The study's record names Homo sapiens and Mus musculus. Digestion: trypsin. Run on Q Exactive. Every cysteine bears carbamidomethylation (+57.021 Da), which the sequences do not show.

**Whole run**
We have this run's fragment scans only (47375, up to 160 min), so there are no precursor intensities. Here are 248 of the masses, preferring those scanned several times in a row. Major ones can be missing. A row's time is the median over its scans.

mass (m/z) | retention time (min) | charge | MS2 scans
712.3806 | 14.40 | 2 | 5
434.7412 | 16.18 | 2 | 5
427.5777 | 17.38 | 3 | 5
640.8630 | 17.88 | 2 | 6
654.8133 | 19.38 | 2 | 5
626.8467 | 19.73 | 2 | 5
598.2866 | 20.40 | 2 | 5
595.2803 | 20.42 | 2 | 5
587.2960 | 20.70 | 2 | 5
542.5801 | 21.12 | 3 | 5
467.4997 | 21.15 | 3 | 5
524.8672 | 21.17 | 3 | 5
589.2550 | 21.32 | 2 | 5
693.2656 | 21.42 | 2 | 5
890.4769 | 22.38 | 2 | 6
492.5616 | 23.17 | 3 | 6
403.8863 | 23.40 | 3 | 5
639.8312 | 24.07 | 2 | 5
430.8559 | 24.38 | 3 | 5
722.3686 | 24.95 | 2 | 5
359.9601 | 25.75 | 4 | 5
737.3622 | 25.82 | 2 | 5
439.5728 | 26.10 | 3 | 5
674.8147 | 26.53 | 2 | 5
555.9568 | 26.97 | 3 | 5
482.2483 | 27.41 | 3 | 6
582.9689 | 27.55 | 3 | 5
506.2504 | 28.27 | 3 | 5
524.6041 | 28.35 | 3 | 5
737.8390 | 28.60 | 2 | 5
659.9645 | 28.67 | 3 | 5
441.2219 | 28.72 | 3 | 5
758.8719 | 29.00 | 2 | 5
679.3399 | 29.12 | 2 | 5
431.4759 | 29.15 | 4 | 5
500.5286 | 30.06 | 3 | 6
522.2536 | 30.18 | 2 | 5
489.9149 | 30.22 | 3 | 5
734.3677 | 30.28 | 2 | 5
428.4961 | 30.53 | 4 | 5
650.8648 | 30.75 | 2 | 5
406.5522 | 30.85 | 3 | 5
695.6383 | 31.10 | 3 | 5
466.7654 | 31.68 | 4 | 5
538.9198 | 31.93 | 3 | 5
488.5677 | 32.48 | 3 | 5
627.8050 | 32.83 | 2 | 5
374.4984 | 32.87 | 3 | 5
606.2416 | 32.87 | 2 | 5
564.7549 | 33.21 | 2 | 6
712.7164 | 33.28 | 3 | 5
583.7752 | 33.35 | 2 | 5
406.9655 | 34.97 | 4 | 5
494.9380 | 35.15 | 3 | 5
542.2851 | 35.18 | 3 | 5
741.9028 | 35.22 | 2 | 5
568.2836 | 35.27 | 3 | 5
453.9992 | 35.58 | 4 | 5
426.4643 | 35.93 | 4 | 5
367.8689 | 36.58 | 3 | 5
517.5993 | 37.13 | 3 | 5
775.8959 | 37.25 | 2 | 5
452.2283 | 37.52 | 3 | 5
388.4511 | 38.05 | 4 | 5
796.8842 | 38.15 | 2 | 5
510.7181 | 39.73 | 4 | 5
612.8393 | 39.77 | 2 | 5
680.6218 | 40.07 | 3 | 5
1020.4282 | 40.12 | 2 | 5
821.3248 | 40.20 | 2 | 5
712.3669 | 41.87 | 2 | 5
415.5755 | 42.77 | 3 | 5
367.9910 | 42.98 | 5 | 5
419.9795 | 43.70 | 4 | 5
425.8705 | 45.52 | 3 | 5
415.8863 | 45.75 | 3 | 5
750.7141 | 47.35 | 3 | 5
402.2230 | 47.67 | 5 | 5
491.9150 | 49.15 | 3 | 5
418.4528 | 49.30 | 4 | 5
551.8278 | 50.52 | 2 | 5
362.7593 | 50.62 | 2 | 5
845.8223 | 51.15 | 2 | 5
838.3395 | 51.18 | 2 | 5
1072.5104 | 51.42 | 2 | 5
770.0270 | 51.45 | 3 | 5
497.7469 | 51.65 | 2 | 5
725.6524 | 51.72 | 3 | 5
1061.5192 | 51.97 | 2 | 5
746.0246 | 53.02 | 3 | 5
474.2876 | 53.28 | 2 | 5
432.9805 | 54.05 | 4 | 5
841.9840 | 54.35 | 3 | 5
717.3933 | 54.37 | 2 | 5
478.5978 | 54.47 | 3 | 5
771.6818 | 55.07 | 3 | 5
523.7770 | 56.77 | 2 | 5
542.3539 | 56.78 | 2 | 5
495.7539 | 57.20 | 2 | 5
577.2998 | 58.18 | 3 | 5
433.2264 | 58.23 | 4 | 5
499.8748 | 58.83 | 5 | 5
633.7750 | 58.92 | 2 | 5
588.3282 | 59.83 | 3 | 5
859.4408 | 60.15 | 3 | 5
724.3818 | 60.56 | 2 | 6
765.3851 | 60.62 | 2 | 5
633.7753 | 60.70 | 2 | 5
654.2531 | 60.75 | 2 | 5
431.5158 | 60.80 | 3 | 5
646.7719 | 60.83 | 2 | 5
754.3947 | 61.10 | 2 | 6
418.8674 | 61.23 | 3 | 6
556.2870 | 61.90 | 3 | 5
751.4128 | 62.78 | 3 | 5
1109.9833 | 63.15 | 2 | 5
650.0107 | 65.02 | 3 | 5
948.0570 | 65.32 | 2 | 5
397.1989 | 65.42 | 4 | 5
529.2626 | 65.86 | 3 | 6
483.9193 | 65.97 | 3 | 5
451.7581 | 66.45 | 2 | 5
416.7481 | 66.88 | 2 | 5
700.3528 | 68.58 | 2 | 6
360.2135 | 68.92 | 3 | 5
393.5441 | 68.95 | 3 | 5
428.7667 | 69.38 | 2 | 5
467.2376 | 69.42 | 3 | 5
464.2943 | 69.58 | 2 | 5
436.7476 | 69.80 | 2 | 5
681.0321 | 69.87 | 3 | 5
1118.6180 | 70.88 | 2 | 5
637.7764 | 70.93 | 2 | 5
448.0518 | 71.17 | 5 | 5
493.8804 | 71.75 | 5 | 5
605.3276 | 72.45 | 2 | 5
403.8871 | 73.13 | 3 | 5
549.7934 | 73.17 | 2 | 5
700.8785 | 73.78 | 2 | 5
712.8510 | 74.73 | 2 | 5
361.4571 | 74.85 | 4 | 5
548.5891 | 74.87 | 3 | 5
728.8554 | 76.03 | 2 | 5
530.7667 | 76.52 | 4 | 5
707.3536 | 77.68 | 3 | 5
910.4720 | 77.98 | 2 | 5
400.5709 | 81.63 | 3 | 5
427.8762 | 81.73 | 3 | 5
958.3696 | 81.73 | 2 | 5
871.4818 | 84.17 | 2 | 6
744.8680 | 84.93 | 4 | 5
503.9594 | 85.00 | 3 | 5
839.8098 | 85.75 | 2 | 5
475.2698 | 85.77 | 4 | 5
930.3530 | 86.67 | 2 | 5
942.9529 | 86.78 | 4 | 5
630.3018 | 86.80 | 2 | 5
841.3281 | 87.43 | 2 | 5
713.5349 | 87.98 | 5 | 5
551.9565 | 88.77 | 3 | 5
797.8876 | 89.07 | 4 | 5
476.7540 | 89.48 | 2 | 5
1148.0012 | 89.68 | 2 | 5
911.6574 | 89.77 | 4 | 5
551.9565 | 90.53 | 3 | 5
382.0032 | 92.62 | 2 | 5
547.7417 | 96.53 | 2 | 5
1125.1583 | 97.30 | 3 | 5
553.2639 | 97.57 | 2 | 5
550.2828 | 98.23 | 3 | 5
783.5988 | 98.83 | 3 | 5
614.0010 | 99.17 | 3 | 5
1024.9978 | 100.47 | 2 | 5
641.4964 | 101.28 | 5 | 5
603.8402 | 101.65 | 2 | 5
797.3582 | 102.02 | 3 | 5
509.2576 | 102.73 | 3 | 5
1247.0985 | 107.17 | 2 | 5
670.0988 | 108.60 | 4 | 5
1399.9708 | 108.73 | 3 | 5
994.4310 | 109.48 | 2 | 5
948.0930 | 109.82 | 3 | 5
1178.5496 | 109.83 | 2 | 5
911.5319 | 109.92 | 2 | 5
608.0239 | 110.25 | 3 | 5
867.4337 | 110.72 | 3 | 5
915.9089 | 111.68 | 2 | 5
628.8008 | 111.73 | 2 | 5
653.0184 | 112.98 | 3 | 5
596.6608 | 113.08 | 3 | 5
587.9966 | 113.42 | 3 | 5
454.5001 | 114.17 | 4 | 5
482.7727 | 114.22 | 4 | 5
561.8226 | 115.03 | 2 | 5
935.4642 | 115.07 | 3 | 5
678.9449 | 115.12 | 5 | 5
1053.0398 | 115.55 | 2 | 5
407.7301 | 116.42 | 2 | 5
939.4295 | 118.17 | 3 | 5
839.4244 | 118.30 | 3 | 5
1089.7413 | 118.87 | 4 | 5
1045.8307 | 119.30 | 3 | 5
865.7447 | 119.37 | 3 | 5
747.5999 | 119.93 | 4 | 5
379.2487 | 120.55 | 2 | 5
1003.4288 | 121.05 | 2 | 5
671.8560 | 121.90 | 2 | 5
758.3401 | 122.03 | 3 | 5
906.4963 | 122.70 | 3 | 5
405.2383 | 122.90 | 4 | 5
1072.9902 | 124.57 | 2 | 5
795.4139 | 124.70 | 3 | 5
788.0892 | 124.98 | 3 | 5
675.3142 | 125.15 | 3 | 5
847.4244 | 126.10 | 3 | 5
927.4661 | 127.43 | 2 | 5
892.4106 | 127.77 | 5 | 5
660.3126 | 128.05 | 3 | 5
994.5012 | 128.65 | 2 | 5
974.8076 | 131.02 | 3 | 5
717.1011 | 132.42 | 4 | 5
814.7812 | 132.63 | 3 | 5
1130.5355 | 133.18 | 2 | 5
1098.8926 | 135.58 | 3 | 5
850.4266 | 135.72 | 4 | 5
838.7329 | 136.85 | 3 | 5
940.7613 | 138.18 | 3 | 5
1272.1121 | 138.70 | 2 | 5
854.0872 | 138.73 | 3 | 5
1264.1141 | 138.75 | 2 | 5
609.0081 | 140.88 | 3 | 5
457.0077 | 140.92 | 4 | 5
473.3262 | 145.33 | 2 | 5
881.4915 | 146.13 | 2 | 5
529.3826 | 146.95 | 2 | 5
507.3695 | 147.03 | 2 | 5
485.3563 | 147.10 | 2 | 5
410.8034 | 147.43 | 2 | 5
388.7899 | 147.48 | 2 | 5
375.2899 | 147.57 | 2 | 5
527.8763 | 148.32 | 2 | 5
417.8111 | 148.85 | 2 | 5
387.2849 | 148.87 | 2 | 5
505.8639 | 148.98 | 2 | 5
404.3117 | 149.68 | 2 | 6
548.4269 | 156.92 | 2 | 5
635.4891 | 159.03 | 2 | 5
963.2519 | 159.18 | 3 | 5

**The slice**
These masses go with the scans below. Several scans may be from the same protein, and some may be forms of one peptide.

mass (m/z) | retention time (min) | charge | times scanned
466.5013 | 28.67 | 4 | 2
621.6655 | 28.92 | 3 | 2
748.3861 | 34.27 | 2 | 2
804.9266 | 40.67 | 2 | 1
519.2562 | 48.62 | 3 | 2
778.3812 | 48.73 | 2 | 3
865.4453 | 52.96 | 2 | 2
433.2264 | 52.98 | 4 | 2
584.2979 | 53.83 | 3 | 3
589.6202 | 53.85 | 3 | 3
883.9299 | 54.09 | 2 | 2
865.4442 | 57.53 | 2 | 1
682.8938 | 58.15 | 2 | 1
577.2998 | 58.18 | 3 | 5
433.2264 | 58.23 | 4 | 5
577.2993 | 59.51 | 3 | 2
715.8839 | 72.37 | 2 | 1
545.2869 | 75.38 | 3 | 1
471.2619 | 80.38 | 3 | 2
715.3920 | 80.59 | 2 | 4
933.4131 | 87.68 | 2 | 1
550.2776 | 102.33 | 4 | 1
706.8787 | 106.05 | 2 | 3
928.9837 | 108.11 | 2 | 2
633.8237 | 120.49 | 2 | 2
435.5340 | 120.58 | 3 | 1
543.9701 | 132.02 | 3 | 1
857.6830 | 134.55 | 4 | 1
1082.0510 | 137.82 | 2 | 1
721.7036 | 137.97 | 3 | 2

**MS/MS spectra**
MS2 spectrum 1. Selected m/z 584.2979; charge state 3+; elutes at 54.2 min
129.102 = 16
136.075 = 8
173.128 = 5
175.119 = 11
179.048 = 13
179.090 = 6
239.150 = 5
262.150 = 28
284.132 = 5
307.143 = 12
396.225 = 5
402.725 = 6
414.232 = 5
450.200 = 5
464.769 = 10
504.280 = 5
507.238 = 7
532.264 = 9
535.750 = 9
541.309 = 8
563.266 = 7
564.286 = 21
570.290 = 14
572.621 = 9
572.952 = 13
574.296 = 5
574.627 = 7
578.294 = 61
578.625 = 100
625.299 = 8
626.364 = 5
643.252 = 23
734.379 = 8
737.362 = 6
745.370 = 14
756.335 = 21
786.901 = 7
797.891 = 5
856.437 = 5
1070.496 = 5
Peak identities: 175.119 (y1), 239.150 (b2-NH3), 262.150 (y2), 504.280 (y4), 563.266 (y9++), 578.294 (p-H2O+++), 578.625 (p-NH3+++), 626.364 (b5), 745.370 (b12++)
Peptide call: VRQLERENAELESR with a sodium ion in place of a proton (+21.982 Da); the site is not settled - toss-up

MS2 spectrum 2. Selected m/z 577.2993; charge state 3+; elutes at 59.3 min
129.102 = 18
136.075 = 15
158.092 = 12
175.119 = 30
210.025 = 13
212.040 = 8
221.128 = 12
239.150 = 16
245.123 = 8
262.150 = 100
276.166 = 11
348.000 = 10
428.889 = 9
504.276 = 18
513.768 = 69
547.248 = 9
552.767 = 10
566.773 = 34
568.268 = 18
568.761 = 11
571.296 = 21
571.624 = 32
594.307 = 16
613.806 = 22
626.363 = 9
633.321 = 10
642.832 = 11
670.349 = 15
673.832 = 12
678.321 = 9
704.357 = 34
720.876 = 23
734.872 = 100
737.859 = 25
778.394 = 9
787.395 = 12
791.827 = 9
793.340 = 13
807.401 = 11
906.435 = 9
Peak identities: 158.092 (y1-NH3), 175.119 (y1), 239.150 (b2-NH3), 245.123 (y2-NH3), 262.150 (y2), 504.276 (y4), 513.768 (b8++), 552.767 (y9++), 571.296 (p-H2O+++), 571.624 (p-NH3+++), 613.806 (b10++), 626.363 (b5), 633.321 (y5), 670.349 (b11++), 673.832 (y11++), 704.357 (y6), 734.872 (b12++), 737.859 (y12++), 778.394 (b13++), 807.401 (y13-NH3++)
Peptide call: VRQLEREN[+0.9840]AELESR - near certain

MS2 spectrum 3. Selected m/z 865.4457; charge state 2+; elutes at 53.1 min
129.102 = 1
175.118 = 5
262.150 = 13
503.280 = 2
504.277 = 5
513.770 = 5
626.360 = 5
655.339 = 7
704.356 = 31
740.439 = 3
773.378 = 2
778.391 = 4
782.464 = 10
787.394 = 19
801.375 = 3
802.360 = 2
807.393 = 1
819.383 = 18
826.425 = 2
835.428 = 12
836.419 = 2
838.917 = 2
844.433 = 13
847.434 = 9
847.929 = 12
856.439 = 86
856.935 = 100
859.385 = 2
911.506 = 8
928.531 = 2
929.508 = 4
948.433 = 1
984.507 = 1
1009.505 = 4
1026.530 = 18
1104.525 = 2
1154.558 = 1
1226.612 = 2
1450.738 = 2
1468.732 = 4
Same neutral mass as scan 2, at another charge, but 6 min earlier. Recurring here: that scan's b5, b8++, b13++, y1, y2, y4 and y6.
Peak identities: 175.118 (y1), 262.150 (y2), 504.277 (y4), 513.770 (b8++), 626.360 (b5), 704.356 (y6), 778.391 (b13++), 782.464 (b6), 801.375 (y7-H2O), 802.360 (y7-NH3), 807.393 (y13-NH3++), 819.383 (y7), 856.439 (p-H2O++), 856.935 (p-NH3++), 911.506 (b7), 948.433 (y8), 1009.505 (b8-NH3), 1026.530 (b8), 1104.525 (y9), 1226.612 (b10), 1450.738 (b12-H2O), 1468.732 (b12)
Peptide call: VRQLEREN[+0.9840]AELESR - near certain

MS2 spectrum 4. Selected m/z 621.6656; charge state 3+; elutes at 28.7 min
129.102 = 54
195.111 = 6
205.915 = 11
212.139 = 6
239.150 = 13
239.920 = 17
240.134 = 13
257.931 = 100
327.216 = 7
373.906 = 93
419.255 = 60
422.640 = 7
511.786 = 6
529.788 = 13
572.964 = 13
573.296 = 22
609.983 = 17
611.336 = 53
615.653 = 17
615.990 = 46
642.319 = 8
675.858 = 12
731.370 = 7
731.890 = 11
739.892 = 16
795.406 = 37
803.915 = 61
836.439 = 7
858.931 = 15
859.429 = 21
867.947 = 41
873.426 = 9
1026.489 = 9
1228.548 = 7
Peak identities: 239.150 (b2-H2O), 240.134 (b2-NH3), 327.216 (y5++), 419.255 (y7++), 611.336 (y11++), 615.653 (p-H2O+++), 615.990 (p-NH3+++), 642.319 (b5), 675.858 (y12++), 731.370 (y13-NH3++), 739.892 (y13++), 795.406 (y14-NH3++), 803.915 (y14++), 858.931 (y15-H2O++), 859.429 (y15-NH3++), 867.947 (y15++), 1026.489 (b9)
Peptide call: KQQQEPTGEPSPKRPR - very likely
From: High mobility group protein HMGI-C (HMGA2, P52926, Homo sapiens)

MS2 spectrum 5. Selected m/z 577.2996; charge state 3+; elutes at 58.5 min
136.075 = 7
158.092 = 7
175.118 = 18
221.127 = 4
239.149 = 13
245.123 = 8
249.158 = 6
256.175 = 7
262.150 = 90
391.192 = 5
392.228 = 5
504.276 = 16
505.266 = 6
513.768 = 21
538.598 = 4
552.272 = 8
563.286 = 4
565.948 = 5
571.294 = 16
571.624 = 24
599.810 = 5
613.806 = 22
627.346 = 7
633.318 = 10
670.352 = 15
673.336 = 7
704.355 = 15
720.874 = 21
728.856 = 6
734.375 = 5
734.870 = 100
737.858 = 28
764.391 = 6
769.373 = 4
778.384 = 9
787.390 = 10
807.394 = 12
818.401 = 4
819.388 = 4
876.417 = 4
The same neutral mass as scan 3, in a different charge state, but 5 min later. A modification may sit on another residue here, which would move the fragments between the two sites. The peaks in common include scan 3's b8++, b13++, y1, y2, y4 and y6.
Peak identities: 158.092 (y1-NH3), 175.118 (y1), 239.149 (b2-NH3), 245.123 (y2-NH3), 256.175 (b2), 262.150 (y2), 391.192 (y3), 392.228 (b6++), 504.276 (y4), 513.768 (b8++), 552.272 (y9++), 571.294 (p-H2O+++), 571.624 (p-NH3+++), 613.806 (b10++), 627.346 (b5), 633.318 (y5), 670.352 (b11++), 673.336 (y11++), 704.355 (y6), 728.856 (y12-H2O++), 734.870 (b12++), 737.858 (y12++), 778.384 (b13++), 807.394 (y13-NH3++), 818.401 (y7)
Peptide call: VRQ[+0.9840]LERENAELESR - near certain

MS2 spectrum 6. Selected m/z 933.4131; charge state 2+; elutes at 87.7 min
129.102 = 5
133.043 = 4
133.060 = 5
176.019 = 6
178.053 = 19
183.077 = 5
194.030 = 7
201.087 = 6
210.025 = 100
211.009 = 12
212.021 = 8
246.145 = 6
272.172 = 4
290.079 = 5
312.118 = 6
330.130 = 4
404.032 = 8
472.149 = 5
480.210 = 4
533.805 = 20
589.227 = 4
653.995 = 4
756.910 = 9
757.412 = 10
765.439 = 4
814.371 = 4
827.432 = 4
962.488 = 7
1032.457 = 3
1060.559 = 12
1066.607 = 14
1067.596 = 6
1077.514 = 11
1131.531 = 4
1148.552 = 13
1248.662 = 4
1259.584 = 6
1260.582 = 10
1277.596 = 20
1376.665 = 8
Peak identities: 133.043 (Imm-C(cam)), 133.060 (y1), 183.077 (b2-H2O), 201.087 (b2), 246.145 (y2), 312.118 (b3-H2O), 330.130 (b3), 472.149 (b4-H2O), 589.227 (b5), 962.488 (y9), 1077.514 (y10), 1131.531 (y11-NH3), 1148.552 (y11), 1259.584 (y12-H2O), 1277.596 (y12), 1376.665 (y13)
Peptide call: EAECVEADSGRLSSELN - near certain

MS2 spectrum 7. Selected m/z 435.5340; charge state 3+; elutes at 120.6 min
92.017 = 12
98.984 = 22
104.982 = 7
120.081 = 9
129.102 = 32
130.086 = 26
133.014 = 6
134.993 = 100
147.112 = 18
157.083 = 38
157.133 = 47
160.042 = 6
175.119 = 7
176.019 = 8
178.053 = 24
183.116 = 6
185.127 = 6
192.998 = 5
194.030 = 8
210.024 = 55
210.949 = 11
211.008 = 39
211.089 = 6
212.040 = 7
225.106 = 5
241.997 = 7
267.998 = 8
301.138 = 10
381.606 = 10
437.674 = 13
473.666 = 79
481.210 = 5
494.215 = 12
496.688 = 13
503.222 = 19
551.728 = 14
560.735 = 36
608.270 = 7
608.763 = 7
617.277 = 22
Peak identities: 120.081 (Imm-F), 129.102 (y1-H2O), 130.086 (y1-NH3), 147.112 (y1), 157.133 (a2), 185.127 (b2), 494.215 (y8-H2O++), 503.222 (y8++), 551.728 (y9-H2O++), 560.735 (y9++), 608.270 (y10-H2O++), 608.763 (y10-NH3++), 617.277 (y10++)
Peptide call: ALDTMNFDVIK plus a calcium ion in place of two protons (+37.947 Da), site not determined - toss-up
From: Polyadenylate-binding protein 1 (PABPC1, P11940, Homo sapiens) (or a close relative), if the peptide is right

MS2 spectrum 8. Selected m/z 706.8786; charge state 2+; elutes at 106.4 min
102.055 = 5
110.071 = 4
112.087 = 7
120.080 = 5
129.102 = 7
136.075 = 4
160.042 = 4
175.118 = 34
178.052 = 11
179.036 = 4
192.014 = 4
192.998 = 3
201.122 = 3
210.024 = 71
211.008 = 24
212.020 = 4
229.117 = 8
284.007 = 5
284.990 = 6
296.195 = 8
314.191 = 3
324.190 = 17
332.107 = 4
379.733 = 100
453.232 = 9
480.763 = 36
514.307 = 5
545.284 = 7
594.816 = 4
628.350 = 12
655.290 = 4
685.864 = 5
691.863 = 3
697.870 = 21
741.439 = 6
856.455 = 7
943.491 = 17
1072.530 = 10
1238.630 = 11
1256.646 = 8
Peak identities: 102.055 (Imm-E), 112.087 (Imm-R-NH3), 175.118 (y1), 201.122 (SL internal), 229.117 (VE internal), 296.195 (a3), 314.191 (y2-NH3), 324.190 (b3), 332.107 (ESD internal), 379.733 (y6++), 453.232 (b4), 480.763 (y8++), 514.307 (y4-NH3), 545.284 (y9++), 594.816 (y10++), 628.350 (y5-NH3), 655.290 (b6), 697.870 (p-H2O++), 741.439 (y6-NH3), 856.455 (y7-NH3), 943.491 (y8-NH3), 1072.530 (y9-NH3), 1238.630 (b11)
Peptide call: [-17.0265]-QLVESDINSLRR - very likely
From: Keratin, type I cuticular Ha3-II (KRT33B, Q14525, Homo sapiens) (or a close relative), a common contaminant

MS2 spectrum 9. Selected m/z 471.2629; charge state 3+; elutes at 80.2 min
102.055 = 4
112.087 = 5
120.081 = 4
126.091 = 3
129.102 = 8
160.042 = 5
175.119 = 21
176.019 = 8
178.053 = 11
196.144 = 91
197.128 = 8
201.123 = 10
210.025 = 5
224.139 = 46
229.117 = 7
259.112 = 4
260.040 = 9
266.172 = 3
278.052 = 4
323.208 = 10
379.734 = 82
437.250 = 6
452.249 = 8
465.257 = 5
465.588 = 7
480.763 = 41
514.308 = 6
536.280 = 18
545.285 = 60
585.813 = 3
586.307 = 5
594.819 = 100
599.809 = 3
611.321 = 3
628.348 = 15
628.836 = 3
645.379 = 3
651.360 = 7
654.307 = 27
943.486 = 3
Peak identities: none made
Peptide call: unassigned

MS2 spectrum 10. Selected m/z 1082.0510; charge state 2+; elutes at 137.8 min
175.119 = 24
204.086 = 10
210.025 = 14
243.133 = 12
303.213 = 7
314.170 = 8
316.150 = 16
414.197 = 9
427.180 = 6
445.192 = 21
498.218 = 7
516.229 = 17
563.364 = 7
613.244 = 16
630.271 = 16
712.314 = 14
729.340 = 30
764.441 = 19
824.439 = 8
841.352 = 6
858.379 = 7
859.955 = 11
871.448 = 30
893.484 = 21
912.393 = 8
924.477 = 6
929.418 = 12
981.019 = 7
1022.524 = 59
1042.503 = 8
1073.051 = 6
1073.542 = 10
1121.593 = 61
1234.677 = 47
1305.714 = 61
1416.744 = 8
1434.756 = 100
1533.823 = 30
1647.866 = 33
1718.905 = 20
Peak identities: 175.119 (y1), 243.133 (LE internal), 303.213 (y2), 314.170 (LEA internal), 316.150 (b3), 414.197 (EANV internal), 427.180 (b4-H2O), 445.192 (b4), 498.218 (b5-H2O), 516.229 (b5), 563.364 (y4), 613.244 (b6-NH3), 630.271 (b6), 712.314 (b7-NH3), 729.340 (b7), 764.441 (y6), 824.439 (y14++), 841.352 (b8-NH3), 858.379 (b8), 859.955 (y15++), 893.484 (y7), 912.393 (b9-NH3), 924.477 (y16++), 929.418 (b9), 981.019 (y17++), 1022.524 (y8), 1042.503 (b10), 1073.051 (p-H2O++), 1073.542 (p-NH3++), 1121.593 (y9), 1234.677 (y10), 1305.714 (y11), 1416.744 (y12-H2O), 1434.756 (y12), 1533.823 (y13), 1647.866 (y14), 1718.905 (y15)
Peptide call: SDLEANVEALVEESNFLKR - near certain

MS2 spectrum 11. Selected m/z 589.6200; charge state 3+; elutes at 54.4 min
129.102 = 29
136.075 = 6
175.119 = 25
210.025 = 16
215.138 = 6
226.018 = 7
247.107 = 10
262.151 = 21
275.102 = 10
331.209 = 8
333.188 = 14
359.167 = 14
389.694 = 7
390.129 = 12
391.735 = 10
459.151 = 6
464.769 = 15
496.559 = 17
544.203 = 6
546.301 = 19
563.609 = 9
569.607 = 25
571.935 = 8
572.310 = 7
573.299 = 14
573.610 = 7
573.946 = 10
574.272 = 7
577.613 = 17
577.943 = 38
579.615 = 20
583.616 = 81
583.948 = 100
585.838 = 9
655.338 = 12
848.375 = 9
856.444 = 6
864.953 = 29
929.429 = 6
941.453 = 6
Peak identities: 175.119 (y1), 262.151 (y2), 391.735 (b6++), 583.616 (p-H2O+++), 583.948 (p-NH3+++)
Peptide call: VRQLERENAELESR and a calcium ion in place of two protons (+37.947 Da), position not fixed by the fragments - toss-up

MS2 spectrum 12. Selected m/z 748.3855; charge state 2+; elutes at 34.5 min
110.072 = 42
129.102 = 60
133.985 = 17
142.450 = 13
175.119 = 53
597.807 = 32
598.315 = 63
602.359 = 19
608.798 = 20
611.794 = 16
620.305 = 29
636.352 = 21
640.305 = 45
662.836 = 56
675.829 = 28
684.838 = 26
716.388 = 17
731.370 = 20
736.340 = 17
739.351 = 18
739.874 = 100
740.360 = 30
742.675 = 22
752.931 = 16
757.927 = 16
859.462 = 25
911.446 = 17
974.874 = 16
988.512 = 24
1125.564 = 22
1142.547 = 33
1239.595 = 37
Peak identities: 110.072 (Imm-H), 175.119 (y1), 602.359 (y5), 611.794 (y10-NH3++), 620.305 (y10++), 675.829 (y11-NH3++), 739.874 (p-NH3++), 859.462 (y7), 988.512 (y8), 1125.564 (y9), 1239.595 (y10)
Peptide call: KQNHEQEVNTLR - near certain
From: Keratin, type I cuticular Ha3-II (KRT33B, Q14525, Homo sapiens) (or a close relative), a common contaminant

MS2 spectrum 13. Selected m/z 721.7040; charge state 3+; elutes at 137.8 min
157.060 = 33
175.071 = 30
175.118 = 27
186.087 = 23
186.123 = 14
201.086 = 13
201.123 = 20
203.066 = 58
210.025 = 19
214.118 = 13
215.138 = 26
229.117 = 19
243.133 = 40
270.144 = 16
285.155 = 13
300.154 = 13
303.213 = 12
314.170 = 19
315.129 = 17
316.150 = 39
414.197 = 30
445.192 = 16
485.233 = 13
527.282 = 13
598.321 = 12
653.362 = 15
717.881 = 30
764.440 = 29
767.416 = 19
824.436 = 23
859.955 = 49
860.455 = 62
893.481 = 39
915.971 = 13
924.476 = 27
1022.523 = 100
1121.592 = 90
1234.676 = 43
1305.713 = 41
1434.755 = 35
Same neutral mass as scan 10, at another charge and at about the same time. The peaks in common include scan 10's y8, y9, y10, y11, y12, y14++, y15++ and y16++.
Peak identities: 175.071 (a2), 175.118 (y1), 186.087 (AN internal), 186.123 (NV-CO internal), 201.086 (EA internal), 201.123 (DL-CO internal), 203.066 (b2), 214.118 (NV internal), 215.138 (LE-CO internal), 229.117 (DL internal), 243.133 (LE internal), 285.155 (ANV internal), 300.154 (VEA internal), 303.213 (y2), 314.170 (LEA internal), 315.129 (EAN internal), 316.150 (b3), 414.197 (EANV internal), 445.192 (b4), 653.362 (y11++), 717.881 (y12++), 764.440 (y6), 767.416 (y13++), 824.436 (y14++), 859.955 (y15++), 860.455 (y15++ iso1), 893.481 (y7), 915.971 (y16-NH3++), 924.476 (y16++), 1022.523 (y8), 1121.592 (y9), 1234.676 (y10), 1305.713 (y11), 1434.755 (y12)
Peptide call: SDLEANVEALVEESNFLKR - near certain

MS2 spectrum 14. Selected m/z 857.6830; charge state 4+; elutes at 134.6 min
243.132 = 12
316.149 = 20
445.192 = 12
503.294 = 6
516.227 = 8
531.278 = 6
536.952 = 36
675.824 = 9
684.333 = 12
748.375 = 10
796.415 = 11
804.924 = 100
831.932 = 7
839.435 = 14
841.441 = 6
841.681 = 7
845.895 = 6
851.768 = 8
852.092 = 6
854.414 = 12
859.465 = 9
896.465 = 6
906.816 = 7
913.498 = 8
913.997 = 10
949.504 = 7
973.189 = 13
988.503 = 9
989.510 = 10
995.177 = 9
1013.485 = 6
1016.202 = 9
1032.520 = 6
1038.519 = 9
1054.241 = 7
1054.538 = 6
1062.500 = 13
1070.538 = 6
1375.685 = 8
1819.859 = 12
Peak identities: 243.132 (LE internal), 316.149 (b3), 445.192 (b4), 503.294 (y4), 516.227 (b5), 536.952 (y13+++), 675.824 (y11-NH3++), 684.333 (y11++), 748.375 (y12++), 796.415 (y13-NH3++), 804.924 (y13++), 839.435 (y14-H2O++), 841.441 (y7-H2O), 841.681 (p-CH4SO++++), 859.465 (y7), 896.465 (y15-NH3++), 988.503 (y8), 989.510 (y8 iso1), 995.177 (y25+++), 1819.859 (b16)
Peptide call: SDLEAQM[+15.9949]ESLKEELLSLKQNHEQEVNTLR - very likely
From: Keratin, type I cuticular Ha3-II (KRT33B, Q14525, Homo sapiens) (or a close relative), a common contaminant

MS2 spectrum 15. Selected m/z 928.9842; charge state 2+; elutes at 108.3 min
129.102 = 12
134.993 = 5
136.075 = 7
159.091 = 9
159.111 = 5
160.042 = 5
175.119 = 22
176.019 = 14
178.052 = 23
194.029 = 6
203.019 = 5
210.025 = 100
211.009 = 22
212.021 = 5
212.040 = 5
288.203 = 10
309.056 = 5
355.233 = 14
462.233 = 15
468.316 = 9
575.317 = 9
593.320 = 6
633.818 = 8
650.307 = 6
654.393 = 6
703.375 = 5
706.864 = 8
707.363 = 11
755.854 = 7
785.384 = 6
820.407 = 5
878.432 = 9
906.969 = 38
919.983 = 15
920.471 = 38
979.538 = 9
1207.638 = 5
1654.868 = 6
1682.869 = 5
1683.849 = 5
Peak identities: none made
Peptide call: no reliable match

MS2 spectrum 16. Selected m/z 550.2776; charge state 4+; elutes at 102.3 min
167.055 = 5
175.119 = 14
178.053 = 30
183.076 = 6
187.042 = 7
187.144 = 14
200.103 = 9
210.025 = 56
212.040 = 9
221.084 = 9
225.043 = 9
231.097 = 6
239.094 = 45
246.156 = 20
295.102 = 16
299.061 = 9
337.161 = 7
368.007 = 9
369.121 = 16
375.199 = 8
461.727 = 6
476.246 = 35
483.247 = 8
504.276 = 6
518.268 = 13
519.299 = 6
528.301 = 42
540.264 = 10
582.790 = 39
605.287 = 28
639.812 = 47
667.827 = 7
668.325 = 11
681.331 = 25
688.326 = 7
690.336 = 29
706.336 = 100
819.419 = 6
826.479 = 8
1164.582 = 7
Peak identities: 175.119 (y1), 183.076 (b2-NH3), 200.103 (b2), 231.097 (TE internal), 246.156 (y2), 337.161 (b3), 375.199 (y3), 461.727 (b8++), 476.246 (y4), 518.268 (b9++), 582.790 (b10++), 605.287 (y5), 639.812 (b11++), 681.331 (b12-H2O++), 688.326 (y6-H2O), 690.336 (b12++), 706.336 (y6), 819.419 (y7), 1164.582 (b10)
Peptide call: AQHNLRDSLENTLTETEAR - near certain

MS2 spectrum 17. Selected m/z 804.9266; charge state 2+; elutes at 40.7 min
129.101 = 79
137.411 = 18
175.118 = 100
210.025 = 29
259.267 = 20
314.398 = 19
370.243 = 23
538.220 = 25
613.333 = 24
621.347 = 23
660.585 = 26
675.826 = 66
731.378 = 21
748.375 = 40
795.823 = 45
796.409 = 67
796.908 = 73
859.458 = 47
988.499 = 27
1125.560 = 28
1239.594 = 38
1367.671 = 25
Relative to scan 12, this peptide measures about 113.08 Da heavier. Recurring here: scan 12's y1, y7, y8, y9 and y10.
Peak identities: 175.118 (y1), 370.243 (b3), 621.347 (b5), 675.826 (y11-NH3++), 748.375 (y12++), 796.409 (p-NH3++), 796.908 (p-NH3++ iso1), 859.458 (y7), 988.499 (y8), 1125.560 (y9), 1239.594 (y10), 1367.671 (y11)
Peptide call: LKQNHEQEVNTLR - near certain
From: Keratin, type I cuticular Ha3-II (KRT33B, Q14525, Homo sapiens) (or a close relative), a common contaminant

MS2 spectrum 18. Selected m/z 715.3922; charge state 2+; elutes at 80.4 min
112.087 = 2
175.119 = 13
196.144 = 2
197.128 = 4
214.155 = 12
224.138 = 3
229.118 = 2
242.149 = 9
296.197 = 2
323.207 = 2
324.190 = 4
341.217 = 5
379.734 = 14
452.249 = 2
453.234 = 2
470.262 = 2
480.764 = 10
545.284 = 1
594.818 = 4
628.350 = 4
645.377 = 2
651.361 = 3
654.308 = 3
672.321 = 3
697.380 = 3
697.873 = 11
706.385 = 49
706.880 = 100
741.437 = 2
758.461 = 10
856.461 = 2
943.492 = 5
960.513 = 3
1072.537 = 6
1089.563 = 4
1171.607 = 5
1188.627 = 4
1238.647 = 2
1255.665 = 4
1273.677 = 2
Compared with scan 8, the neutral mass is about 17.03 Da heavier. The peaks in common include that scan's y1, y6++, y8++, y9++ and y10++. Shifted by that mass: that scan's b3 to 341.217, b4 to 470.262, b6 to 672.321, b11 to 1255.665.
Peak identities: 112.087 (Imm-R-NH3), 175.119 (y1), 214.155 (a2), 224.138 (b2-H2O), 229.118 (VE internal), 242.149 (b2), 323.207 (b3-H2O), 324.190 (b3-NH3), 341.217 (b3), 379.734 (y6++), 452.249 (b4-H2O), 453.234 (b4-NH3), 470.262 (b4), 480.764 (y8++), 545.284 (y9++), 594.818 (y10++), 628.350 (y5-NH3), 645.377 (y5), 651.361 (y11++), 654.308 (b6-H2O), 672.321 (b6), 706.385 (p-H2O++), 706.880 (p-NH3++), 741.437 (y6-NH3), 758.461 (y6), 856.461 (y7-NH3), 943.492 (y8-NH3), 960.513 (y8), 1072.537 (y9-NH3), 1089.563 (y9), 1171.607 (y10-NH3), 1188.627 (y10), 1255.665 (b11)
Peptide call: QLVESDINSLRR - near certain
From: Keratin, type I cuticular Ha3-II (KRT33B, Q14525, Homo sapiens) (or a close relative), a common contaminant

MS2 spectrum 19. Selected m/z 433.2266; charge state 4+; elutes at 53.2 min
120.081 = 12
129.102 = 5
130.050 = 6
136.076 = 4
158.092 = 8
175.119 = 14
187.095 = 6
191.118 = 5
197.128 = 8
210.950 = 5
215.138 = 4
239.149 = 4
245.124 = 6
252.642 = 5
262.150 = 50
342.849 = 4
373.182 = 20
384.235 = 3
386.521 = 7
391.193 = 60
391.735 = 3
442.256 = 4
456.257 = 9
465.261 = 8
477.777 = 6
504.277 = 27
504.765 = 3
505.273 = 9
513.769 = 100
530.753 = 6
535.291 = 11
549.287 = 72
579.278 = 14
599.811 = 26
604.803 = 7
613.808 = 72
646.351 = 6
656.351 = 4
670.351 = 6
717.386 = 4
The same neutral mass as scan 5, in a different charge state, but 5 min earlier. A modification may sit on another residue here, which would move the fragments between the two sites. Shared peaks include that scan's b8++, b10++, b11++, y1, y2, y3 and y4.
Peak identities: 120.081 (b2-NH3++), 158.092 (y1-NH3), 175.119 (y1), 187.095 (y3-H2O++), 239.149 (b2-NH3), 245.124 (y2-NH3), 252.642 (y4++), 262.150 (y2), 342.849 (b8+++), 373.182 (y3-H2O), 384.235 (b3), 391.193 (y3), 391.735 (b6++), 456.257 (b7++), 504.277 (y4), 504.765 (b8-H2O++), 513.769 (b8++), 549.287 (b9++), 604.803 (b10-H2O++), 613.808 (b10++), 670.351 (b11++)
Peptide call: VRQLEREN[+0.9840]AELESR - near certain

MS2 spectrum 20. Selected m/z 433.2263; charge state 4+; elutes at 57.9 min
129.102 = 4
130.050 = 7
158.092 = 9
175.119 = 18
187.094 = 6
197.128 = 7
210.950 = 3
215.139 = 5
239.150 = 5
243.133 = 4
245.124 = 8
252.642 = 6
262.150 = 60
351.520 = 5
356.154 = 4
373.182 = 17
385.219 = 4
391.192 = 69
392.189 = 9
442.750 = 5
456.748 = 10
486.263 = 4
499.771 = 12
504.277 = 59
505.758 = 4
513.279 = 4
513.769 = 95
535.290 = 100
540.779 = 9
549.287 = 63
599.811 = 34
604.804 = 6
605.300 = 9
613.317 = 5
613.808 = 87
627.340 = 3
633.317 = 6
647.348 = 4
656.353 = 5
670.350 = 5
Same neutral mass as scan 2, in a different charge state. A modification may sit on another residue here, which would move the fragments between the two sites. The peaks in common include that scan's b8++, b10++, b11++, y1, y2, y4 and y5.
Peak identities: 158.092 (y1-NH3), 175.119 (y1), 187.094 (y3-H2O++), 215.139 (Q[+0.9840]L-CO internal), 239.150 (b2-NH3), 243.133 (Q[+0.9840]L internal), 245.124 (y2-NH3), 252.642 (y4++), 262.150 (y2), 373.182 (y3-H2O), 385.219 (b3), 391.192 (y3), 456.748 (b7++), 486.263 (y4-H2O), 504.277 (y4), 513.769 (b8++), 540.779 (b9-NH3++), 549.287 (b9++), 604.804 (b10-H2O++), 605.300 (b10-NH3++), 613.808 (b10++), 627.340 (b5), 633.317 (y5), 670.350 (b11++)
Peptide call: VRQ[+0.9840]LERENAELESR - very likely

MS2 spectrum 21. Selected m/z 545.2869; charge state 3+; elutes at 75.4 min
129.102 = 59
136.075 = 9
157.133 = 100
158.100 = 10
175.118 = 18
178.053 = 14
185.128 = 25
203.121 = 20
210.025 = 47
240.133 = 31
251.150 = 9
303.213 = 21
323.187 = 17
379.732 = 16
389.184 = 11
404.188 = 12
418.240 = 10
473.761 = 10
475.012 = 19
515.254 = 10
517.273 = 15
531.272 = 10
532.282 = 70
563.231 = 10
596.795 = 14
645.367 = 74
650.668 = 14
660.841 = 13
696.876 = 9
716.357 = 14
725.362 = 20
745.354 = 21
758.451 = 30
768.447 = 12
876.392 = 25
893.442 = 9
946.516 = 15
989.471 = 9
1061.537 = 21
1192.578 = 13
Peak identities: 129.102 (y1-H2O), 157.133 (a2), 185.128 (b2), 303.213 (y2), 323.187 (y5++), 379.732 (y6++), 389.184 (EKM internal), 418.240 (y3), 473.761 (y8++), 515.254 (y4-NH3), 531.272 (y9++), 532.282 (y4), 596.795 (y10++), 645.367 (y5), 660.841 (y11++), 716.357 (y12-H2O++), 725.362 (y12++), 745.354 (b7), 758.451 (y6), 876.392 (b8), 946.516 (y8), 989.471 (b9), 1061.537 (y9), 1192.578 (y10)
Peptide call: AIEKMN[+0.9840]GMLLNDRK - near certain
From: Polyadenylate-binding protein 1 (PABPC1, P11940, Homo sapiens) (or a close relative)

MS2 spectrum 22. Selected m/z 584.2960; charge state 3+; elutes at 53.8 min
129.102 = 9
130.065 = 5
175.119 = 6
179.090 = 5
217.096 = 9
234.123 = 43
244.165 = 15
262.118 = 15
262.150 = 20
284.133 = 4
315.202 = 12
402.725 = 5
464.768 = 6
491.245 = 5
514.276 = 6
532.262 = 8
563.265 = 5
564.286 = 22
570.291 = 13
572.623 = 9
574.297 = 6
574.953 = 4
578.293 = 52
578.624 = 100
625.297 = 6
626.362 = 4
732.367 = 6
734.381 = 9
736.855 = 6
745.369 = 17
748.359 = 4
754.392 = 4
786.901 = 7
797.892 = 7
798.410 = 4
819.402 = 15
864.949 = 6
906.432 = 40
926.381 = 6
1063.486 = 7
Peak identities: 175.119 (y1), 262.150 (y2), 563.265 (y9++), 578.293 (p-H2O+++), 578.624 (p-NH3+++), 626.362 (b5), 736.855 (b12-NH3++), 745.369 (b12++), 748.359 (y12++)
Peptide call: VRQLERENAELESR plus a sodium ion in place of a proton (+21.982 Da), site not determined - toss-up

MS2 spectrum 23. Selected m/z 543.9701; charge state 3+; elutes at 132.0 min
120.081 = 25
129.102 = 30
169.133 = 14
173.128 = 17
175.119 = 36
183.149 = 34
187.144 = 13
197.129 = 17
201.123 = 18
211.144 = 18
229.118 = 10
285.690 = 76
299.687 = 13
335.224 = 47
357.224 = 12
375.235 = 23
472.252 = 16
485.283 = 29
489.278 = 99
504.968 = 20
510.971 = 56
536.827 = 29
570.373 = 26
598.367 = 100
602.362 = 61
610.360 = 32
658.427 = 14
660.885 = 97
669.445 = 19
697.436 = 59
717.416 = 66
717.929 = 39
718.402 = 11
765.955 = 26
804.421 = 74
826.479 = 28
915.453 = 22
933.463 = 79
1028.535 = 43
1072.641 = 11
Peak identities: 173.128 (a2), 175.119 (y1), 201.123 (b2), 229.118 (VE internal), 299.687 (b5++), 357.224 (b3), 375.235 (y3), 472.252 (y4-NH3), 485.283 (b4), 489.278 (y4), 570.373 (a5), 598.367 (b5), 602.362 (y5), 697.436 (b6), 804.421 (y7), 826.479 (b7), 915.453 (y8-H2O), 933.463 (y8), 1028.535 (b9)
Peptide call: SLRQLVESDINSLR - near certain
From: Keratin, type I cuticular Ha3-II (KRT33B, Q14525, Homo sapiens) (or a close relative), a common contaminant

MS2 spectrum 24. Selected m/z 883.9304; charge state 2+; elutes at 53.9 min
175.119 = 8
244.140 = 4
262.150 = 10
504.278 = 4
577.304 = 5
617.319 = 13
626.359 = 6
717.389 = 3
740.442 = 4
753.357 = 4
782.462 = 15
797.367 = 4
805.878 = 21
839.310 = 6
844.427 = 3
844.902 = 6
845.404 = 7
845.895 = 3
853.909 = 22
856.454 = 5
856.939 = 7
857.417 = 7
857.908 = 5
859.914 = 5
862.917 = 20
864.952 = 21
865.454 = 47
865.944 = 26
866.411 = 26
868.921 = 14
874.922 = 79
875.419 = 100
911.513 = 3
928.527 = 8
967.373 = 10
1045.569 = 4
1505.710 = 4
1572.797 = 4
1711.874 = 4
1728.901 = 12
Peak identities: 175.119 (y1), 244.140 (y2-H2O), 262.150 (y2), 504.278 (y4), 626.359 (b5), 753.357 (b12++), 782.462 (b6), 874.922 (p-H2O++), 875.419 (p-NH3++), 1505.710 (b12)
Peptide call: VRQLERENAELESR with a potassium ion in place of a proton (+37.956 Da); the site is not settled - toss-up

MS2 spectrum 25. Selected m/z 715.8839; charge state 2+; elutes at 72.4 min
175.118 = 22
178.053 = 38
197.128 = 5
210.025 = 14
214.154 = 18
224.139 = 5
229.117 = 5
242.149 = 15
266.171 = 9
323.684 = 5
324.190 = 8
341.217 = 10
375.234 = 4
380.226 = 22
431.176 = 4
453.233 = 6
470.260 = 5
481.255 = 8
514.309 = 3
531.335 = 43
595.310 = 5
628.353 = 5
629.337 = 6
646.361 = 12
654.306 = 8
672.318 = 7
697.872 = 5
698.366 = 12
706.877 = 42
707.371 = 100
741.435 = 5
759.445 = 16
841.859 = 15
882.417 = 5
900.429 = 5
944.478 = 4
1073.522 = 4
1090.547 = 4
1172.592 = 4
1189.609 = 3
Against scan 18, this peptide measures about 0.98 Da heavier. Shared peaks include scan 18's b2, b3, b4, b6 and y1. Moved by the same mass, divided by the ion's charge: that scan's y5 to 646.361, y6 to 759.445, y6++ to 380.226, y8++ to 481.255, y9 to 1090.547.
Peak identities: 175.118 (y1), 214.154 (a2), 224.139 (b2-H2O), 229.117 (VE internal), 242.149 (b2), 324.190 (b3-NH3), 341.217 (b3), 380.226 (y6++), 431.176 (VESD internal), 453.233 (b4-NH3), 470.260 (b4), 481.255 (y8++), 514.309 (y4-NH3), 531.335 (y4), 595.310 (y10++), 628.353 (y5-H2O), 629.337 (y5-NH3), 646.361 (y5), 654.306 (b6-H2O), 672.318 (b6), 706.877 (p-H2O++), 707.371 (p-NH3++), 741.435 (y6-H2O), 759.445 (y6), 882.417 (b8-H2O), 900.429 (b8), 944.478 (y8-NH3), 1073.522 (y9-NH3), 1090.547 (y9), 1172.592 (y10-NH3), 1189.609 (y10)
Peptide call: QLVESDIN[+0.9840]SLRR - near certain
From: Keratin, type I cuticular Ha3-II (KRT33B, Q14525, Homo sapiens) (or a close relative), a common contaminant

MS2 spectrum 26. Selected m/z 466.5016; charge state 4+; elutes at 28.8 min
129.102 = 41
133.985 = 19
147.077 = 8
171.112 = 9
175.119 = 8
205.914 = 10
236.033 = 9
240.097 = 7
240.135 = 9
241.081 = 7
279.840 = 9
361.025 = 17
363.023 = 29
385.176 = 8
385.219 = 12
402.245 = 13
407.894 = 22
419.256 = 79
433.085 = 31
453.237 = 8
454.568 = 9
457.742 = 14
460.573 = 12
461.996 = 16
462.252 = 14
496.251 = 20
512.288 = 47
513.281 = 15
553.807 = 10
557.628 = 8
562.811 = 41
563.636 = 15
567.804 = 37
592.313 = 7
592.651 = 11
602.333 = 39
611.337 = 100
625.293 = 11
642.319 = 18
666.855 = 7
Same neutral mass as scan 4, in a different charge state and at about the same time. Shared peaks include scan 4's b5, y7++ and y11++.
Peak identities: 175.119 (y1), 240.135 (b2-NH3), 279.840 (y7+++), 385.219 (b3), 407.894 (y11+++), 419.256 (y7++), 461.996 (p-H2O++++), 496.251 (b4-NH3), 512.288 (y9++), 513.281 (b4), 553.807 (y10-H2O++), 562.811 (y10++), 602.333 (y11-H2O++), 611.337 (y11++), 625.293 (b5-NH3), 642.319 (b5), 666.855 (y12-H2O++)
Peptide call: KQQQEPTGEPSPKRPR - very likely
From: High mobility group protein HMGI-C (HMGA2, P52926, Homo sapiens)

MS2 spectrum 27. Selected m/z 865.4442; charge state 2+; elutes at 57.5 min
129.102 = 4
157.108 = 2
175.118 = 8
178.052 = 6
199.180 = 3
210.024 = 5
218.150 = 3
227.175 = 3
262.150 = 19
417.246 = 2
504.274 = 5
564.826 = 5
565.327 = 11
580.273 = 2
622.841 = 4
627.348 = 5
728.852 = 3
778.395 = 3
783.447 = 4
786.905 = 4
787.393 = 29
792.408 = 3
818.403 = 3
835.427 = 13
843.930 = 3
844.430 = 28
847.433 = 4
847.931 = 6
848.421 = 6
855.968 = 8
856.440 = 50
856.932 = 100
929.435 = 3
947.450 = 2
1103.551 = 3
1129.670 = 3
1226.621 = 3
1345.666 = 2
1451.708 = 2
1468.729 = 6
Same neutral mass as scan 2, at another charge, but 2 min earlier. A modification may sit on another residue here, which would move the fragments between the two sites. Shared peaks include that scan's b13++, y1, y2 and y4.
Peak identities: 157.108 (y1-H2O), 175.118 (y1), 262.150 (y2), 504.274 (y4), 627.348 (b5), 728.852 (y12-H2O++), 778.395 (b13++), 783.447 (b6), 818.403 (y7), 856.440 (p-H2O++), 856.932 (p-NH3++), 929.435 (y8-H2O), 947.450 (y8), 1103.551 (y9), 1226.621 (b10), 1345.666 (y11), 1451.708 (b12-NH3), 1468.729 (b12)
Peptide call: VRQ[+0.9840]LERENAELESR - very likely

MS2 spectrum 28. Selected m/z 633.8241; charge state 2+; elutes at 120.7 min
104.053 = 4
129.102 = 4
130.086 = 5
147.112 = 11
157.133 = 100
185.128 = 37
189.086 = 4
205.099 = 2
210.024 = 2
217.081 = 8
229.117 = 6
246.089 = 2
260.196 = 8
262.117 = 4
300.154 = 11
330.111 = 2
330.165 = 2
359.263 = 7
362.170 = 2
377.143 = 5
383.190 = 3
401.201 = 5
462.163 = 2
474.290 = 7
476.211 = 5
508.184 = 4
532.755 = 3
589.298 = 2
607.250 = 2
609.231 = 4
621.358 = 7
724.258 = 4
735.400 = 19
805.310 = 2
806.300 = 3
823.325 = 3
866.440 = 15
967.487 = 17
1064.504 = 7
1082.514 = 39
Peak identities: 104.053 (Imm-M), 129.102 (y1-H2O), 130.086 (y1-NH3), 147.112 (y1), 157.133 (a2), 185.128 (b2), 189.086 (DT-CO internal), 217.081 (DT internal), 229.117 (LD internal), 246.089 (MN internal), 260.196 (y2), 262.117 (NF internal), 300.154 (b3), 330.165 (LDT internal), 359.263 (y3), 362.170 (FDV internal), 377.143 (NFD internal), 383.190 (b4-H2O), 401.201 (b4), 462.163 (DTMN internal), 474.290 (y4), 476.211 (NFDV internal), 508.184 (MNFD internal), 532.755 (y9-H2O++), 589.298 (y10-H2O++), 621.358 (y5), 735.400 (y6), 866.440 (y7), 967.487 (y8), 1064.504 (y9-H2O), 1082.514 (y9)
Peptide call: ALDTMNFDVIK - near certain
From: Polyadenylate-binding protein 1 (PABPC1, P11940, Homo sapiens) (or a close relative)

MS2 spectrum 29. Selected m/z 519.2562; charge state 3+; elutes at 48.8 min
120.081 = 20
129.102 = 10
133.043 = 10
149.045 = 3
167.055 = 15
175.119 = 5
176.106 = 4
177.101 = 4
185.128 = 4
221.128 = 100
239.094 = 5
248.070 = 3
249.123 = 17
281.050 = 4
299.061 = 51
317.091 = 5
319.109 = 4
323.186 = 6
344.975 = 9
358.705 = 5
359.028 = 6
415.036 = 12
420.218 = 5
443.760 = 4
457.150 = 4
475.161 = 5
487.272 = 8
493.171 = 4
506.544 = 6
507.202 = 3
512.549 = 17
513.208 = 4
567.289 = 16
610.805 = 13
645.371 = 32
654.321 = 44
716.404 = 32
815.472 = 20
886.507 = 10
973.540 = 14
Peak identities: 120.081 (Imm-F), 133.043 (Imm-C(cam)), 175.119 (y1), 221.128 (a2), 248.070 (SC internal), 249.123 (b2), 319.109 (CSA internal), 323.186 (y6++), 358.705 (y7++), 420.218 (y4), 443.760 (y9++), 487.272 (y10++), 567.289 (y11++), 610.805 (y12++), 645.371 (y6), 654.321 (y13++), 716.404 (y7), 815.472 (y8), 886.507 (y9), 973.540 (y10)
Peptide call: TFSSCSAVAPKTGSR - near certain

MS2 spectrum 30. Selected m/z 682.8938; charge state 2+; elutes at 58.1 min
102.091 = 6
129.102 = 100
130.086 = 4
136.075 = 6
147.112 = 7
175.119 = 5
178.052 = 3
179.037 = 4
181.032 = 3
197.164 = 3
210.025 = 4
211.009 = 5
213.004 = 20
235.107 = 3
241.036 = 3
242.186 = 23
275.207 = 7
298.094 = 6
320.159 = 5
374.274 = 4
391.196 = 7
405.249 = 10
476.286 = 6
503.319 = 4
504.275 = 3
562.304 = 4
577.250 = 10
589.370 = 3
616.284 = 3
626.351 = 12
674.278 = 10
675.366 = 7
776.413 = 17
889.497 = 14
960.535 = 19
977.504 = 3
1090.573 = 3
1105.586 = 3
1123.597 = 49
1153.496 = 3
Peak identities: 129.102 (y1-H2O), 130.086 (y1-NH3), 136.075 (Imm-Y), 147.112 (y1), 235.107 (YA internal), 242.186 (b2), 275.207 (y2), 374.274 (y3), 405.249 (b3), 476.286 (b4), 503.319 (y4), 562.304 (y10++), 589.370 (b5), 626.351 (y11++), 675.366 (y6), 776.413 (y7), 889.497 (y8), 960.535 (y9), 1090.573 (b10), 1105.586 (y10-H2O), 1123.597 (y10)
Peptide call: LKYALTGDEVKK - near certain
From: Small ribosomal subunit protein eS4, X isoform (RPS4X, P62701, Homo sapiens) (or a close relative)

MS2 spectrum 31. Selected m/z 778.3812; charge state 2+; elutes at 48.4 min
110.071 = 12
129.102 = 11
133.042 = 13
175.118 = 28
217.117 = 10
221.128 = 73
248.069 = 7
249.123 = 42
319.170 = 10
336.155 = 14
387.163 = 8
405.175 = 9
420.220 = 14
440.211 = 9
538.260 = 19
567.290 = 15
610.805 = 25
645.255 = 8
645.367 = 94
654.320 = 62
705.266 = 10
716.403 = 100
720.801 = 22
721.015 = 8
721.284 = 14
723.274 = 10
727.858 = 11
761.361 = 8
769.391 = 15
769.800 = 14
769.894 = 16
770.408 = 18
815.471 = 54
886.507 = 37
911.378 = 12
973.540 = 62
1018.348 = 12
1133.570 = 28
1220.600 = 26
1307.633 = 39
Same neutral mass as scan 29, at another charge and at about the same time. The peaks in common include scan 29's y6, y7, y8, y9, y10, y11++, y12++ and y13++.
Peak identities: 133.042 (Imm-C(cam)), 175.118 (y1), 221.128 (a2), 248.069 (SC internal), 249.123 (b2), 319.170 (y3), 336.155 (b3), 405.175 (b4-H2O), 420.220 (y4), 567.290 (y11++), 610.805 (y12++), 645.367 (y6), 654.320 (y13++), 716.403 (y7), 723.274 (b7-H2O), 727.858 (y14++), 815.471 (y8), 886.507 (y9), 973.540 (y10), 1133.570 (y11), 1220.600 (y12), 1307.633 (y13)
Peptide call: TFSSCSAVAPKTGSR - near certain

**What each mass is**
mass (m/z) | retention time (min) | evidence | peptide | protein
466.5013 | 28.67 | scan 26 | KQQQEPTGEPSPKRPR | HMGA2
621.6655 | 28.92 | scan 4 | KQQQEPTGEPSPKRPR | HMGA2
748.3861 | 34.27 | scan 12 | KQNHEQEVNTLR | KRT33B of Homo sapiens (or a close relative), a contaminant
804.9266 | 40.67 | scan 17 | LKQNHEQEVNTLR | KRT33B of Homo sapiens (or a close relative), a contaminant
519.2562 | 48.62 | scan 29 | TFSSCSAVAPKTGSR | -
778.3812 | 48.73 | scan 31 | TFSSCSAVAPKTGSR | -
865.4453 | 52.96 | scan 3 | VRQLEREN[+0.9840]AELESR | -
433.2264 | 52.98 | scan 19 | VRQLEREN[+0.9840]AELESR | -
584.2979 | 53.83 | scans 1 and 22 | VRQLERENAELESR with a sodium ion in place of a proton (+21.982 Da); the site is not settled (only a guess) | -
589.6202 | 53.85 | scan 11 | VRQLERENAELESR plus a calcium ion in place of two protons (+37.947 Da), site not determined (only a guess) | -
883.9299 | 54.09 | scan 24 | VRQLERENAELESR with a potassium ion in place of a proton (+37.956 Da) (unlocalised) (only a guess) | -
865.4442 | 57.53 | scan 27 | VRQ[+0.9840]LERENAELESR | -
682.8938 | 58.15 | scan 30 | LKYALTGDEVKK | RPS4X (or a close relative)
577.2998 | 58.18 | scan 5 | VRQ[+0.9840]LERENAELESR | -
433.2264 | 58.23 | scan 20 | VRQ[+0.9840]LERENAELESR | -
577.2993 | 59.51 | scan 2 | VRQLEREN[+0.9840]AELESR | -
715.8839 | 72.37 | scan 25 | QLVESDIN[+0.9840]SLRR | KRT33B of Homo sapiens (or a close relative), a contaminant
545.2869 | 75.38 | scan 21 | AIEKMN[+0.9840]GMLLNDRK | PABPC1 (or a close relative)
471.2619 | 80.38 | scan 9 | unknown | -
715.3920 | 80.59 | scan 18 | QLVESDINSLRR | KRT33B of Homo sapiens (or a close relative), a contaminant
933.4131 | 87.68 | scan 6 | EAECVEADSGRLSSELN | -
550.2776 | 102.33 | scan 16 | AQHNLRDSLENTLTETEAR | -
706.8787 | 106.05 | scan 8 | [-17.0265]-QLVESDINSLRR | KRT33B of Homo sapiens (or a close relative), a contaminant
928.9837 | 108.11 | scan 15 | unknown | -
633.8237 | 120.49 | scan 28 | ALDTMNFDVIK | PABPC1 (or a close relative)
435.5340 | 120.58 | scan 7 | ALDTMNFDVIK plus a calcium ion in place of two protons (+37.947 Da), site not determined (only a guess) | PABPC1 (or a close relative), if the peptide is right
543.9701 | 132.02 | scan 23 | SLRQLVESDINSLR | KRT33B of Homo sapiens (or a close relative), a contaminant
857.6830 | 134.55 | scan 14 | SDLEAQM[+15.9949]ESLKEELLSLKQNHEQEVNTLR | KRT33B of Homo sapiens (or a close relative), a contaminant
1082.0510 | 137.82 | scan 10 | SDLEANVEALVEESNFLKR | -
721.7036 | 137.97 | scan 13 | SDLEANVEALVEESNFLKR | -

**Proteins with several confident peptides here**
- Scans 8, 12, 14, 17, 18, 23 and 25: 5 peptides of Keratin, type I cuticular Ha3-II (KRT33B, Q14525, Homo sapiens), a common contaminant. These scans cover residues 150-164 and 174-202 of its 404 residues. 2 of the peptides could also come from a close relative.
- Scans 21 and 28: 2 peptides of Polyadenylate-binding protein 1 (PABPC1, P11940, Homo sapiens). These scans cover residues 68-78 and 154-167 of its 636 residues. Each could also come from a close relative. Scan 7 may belong here too.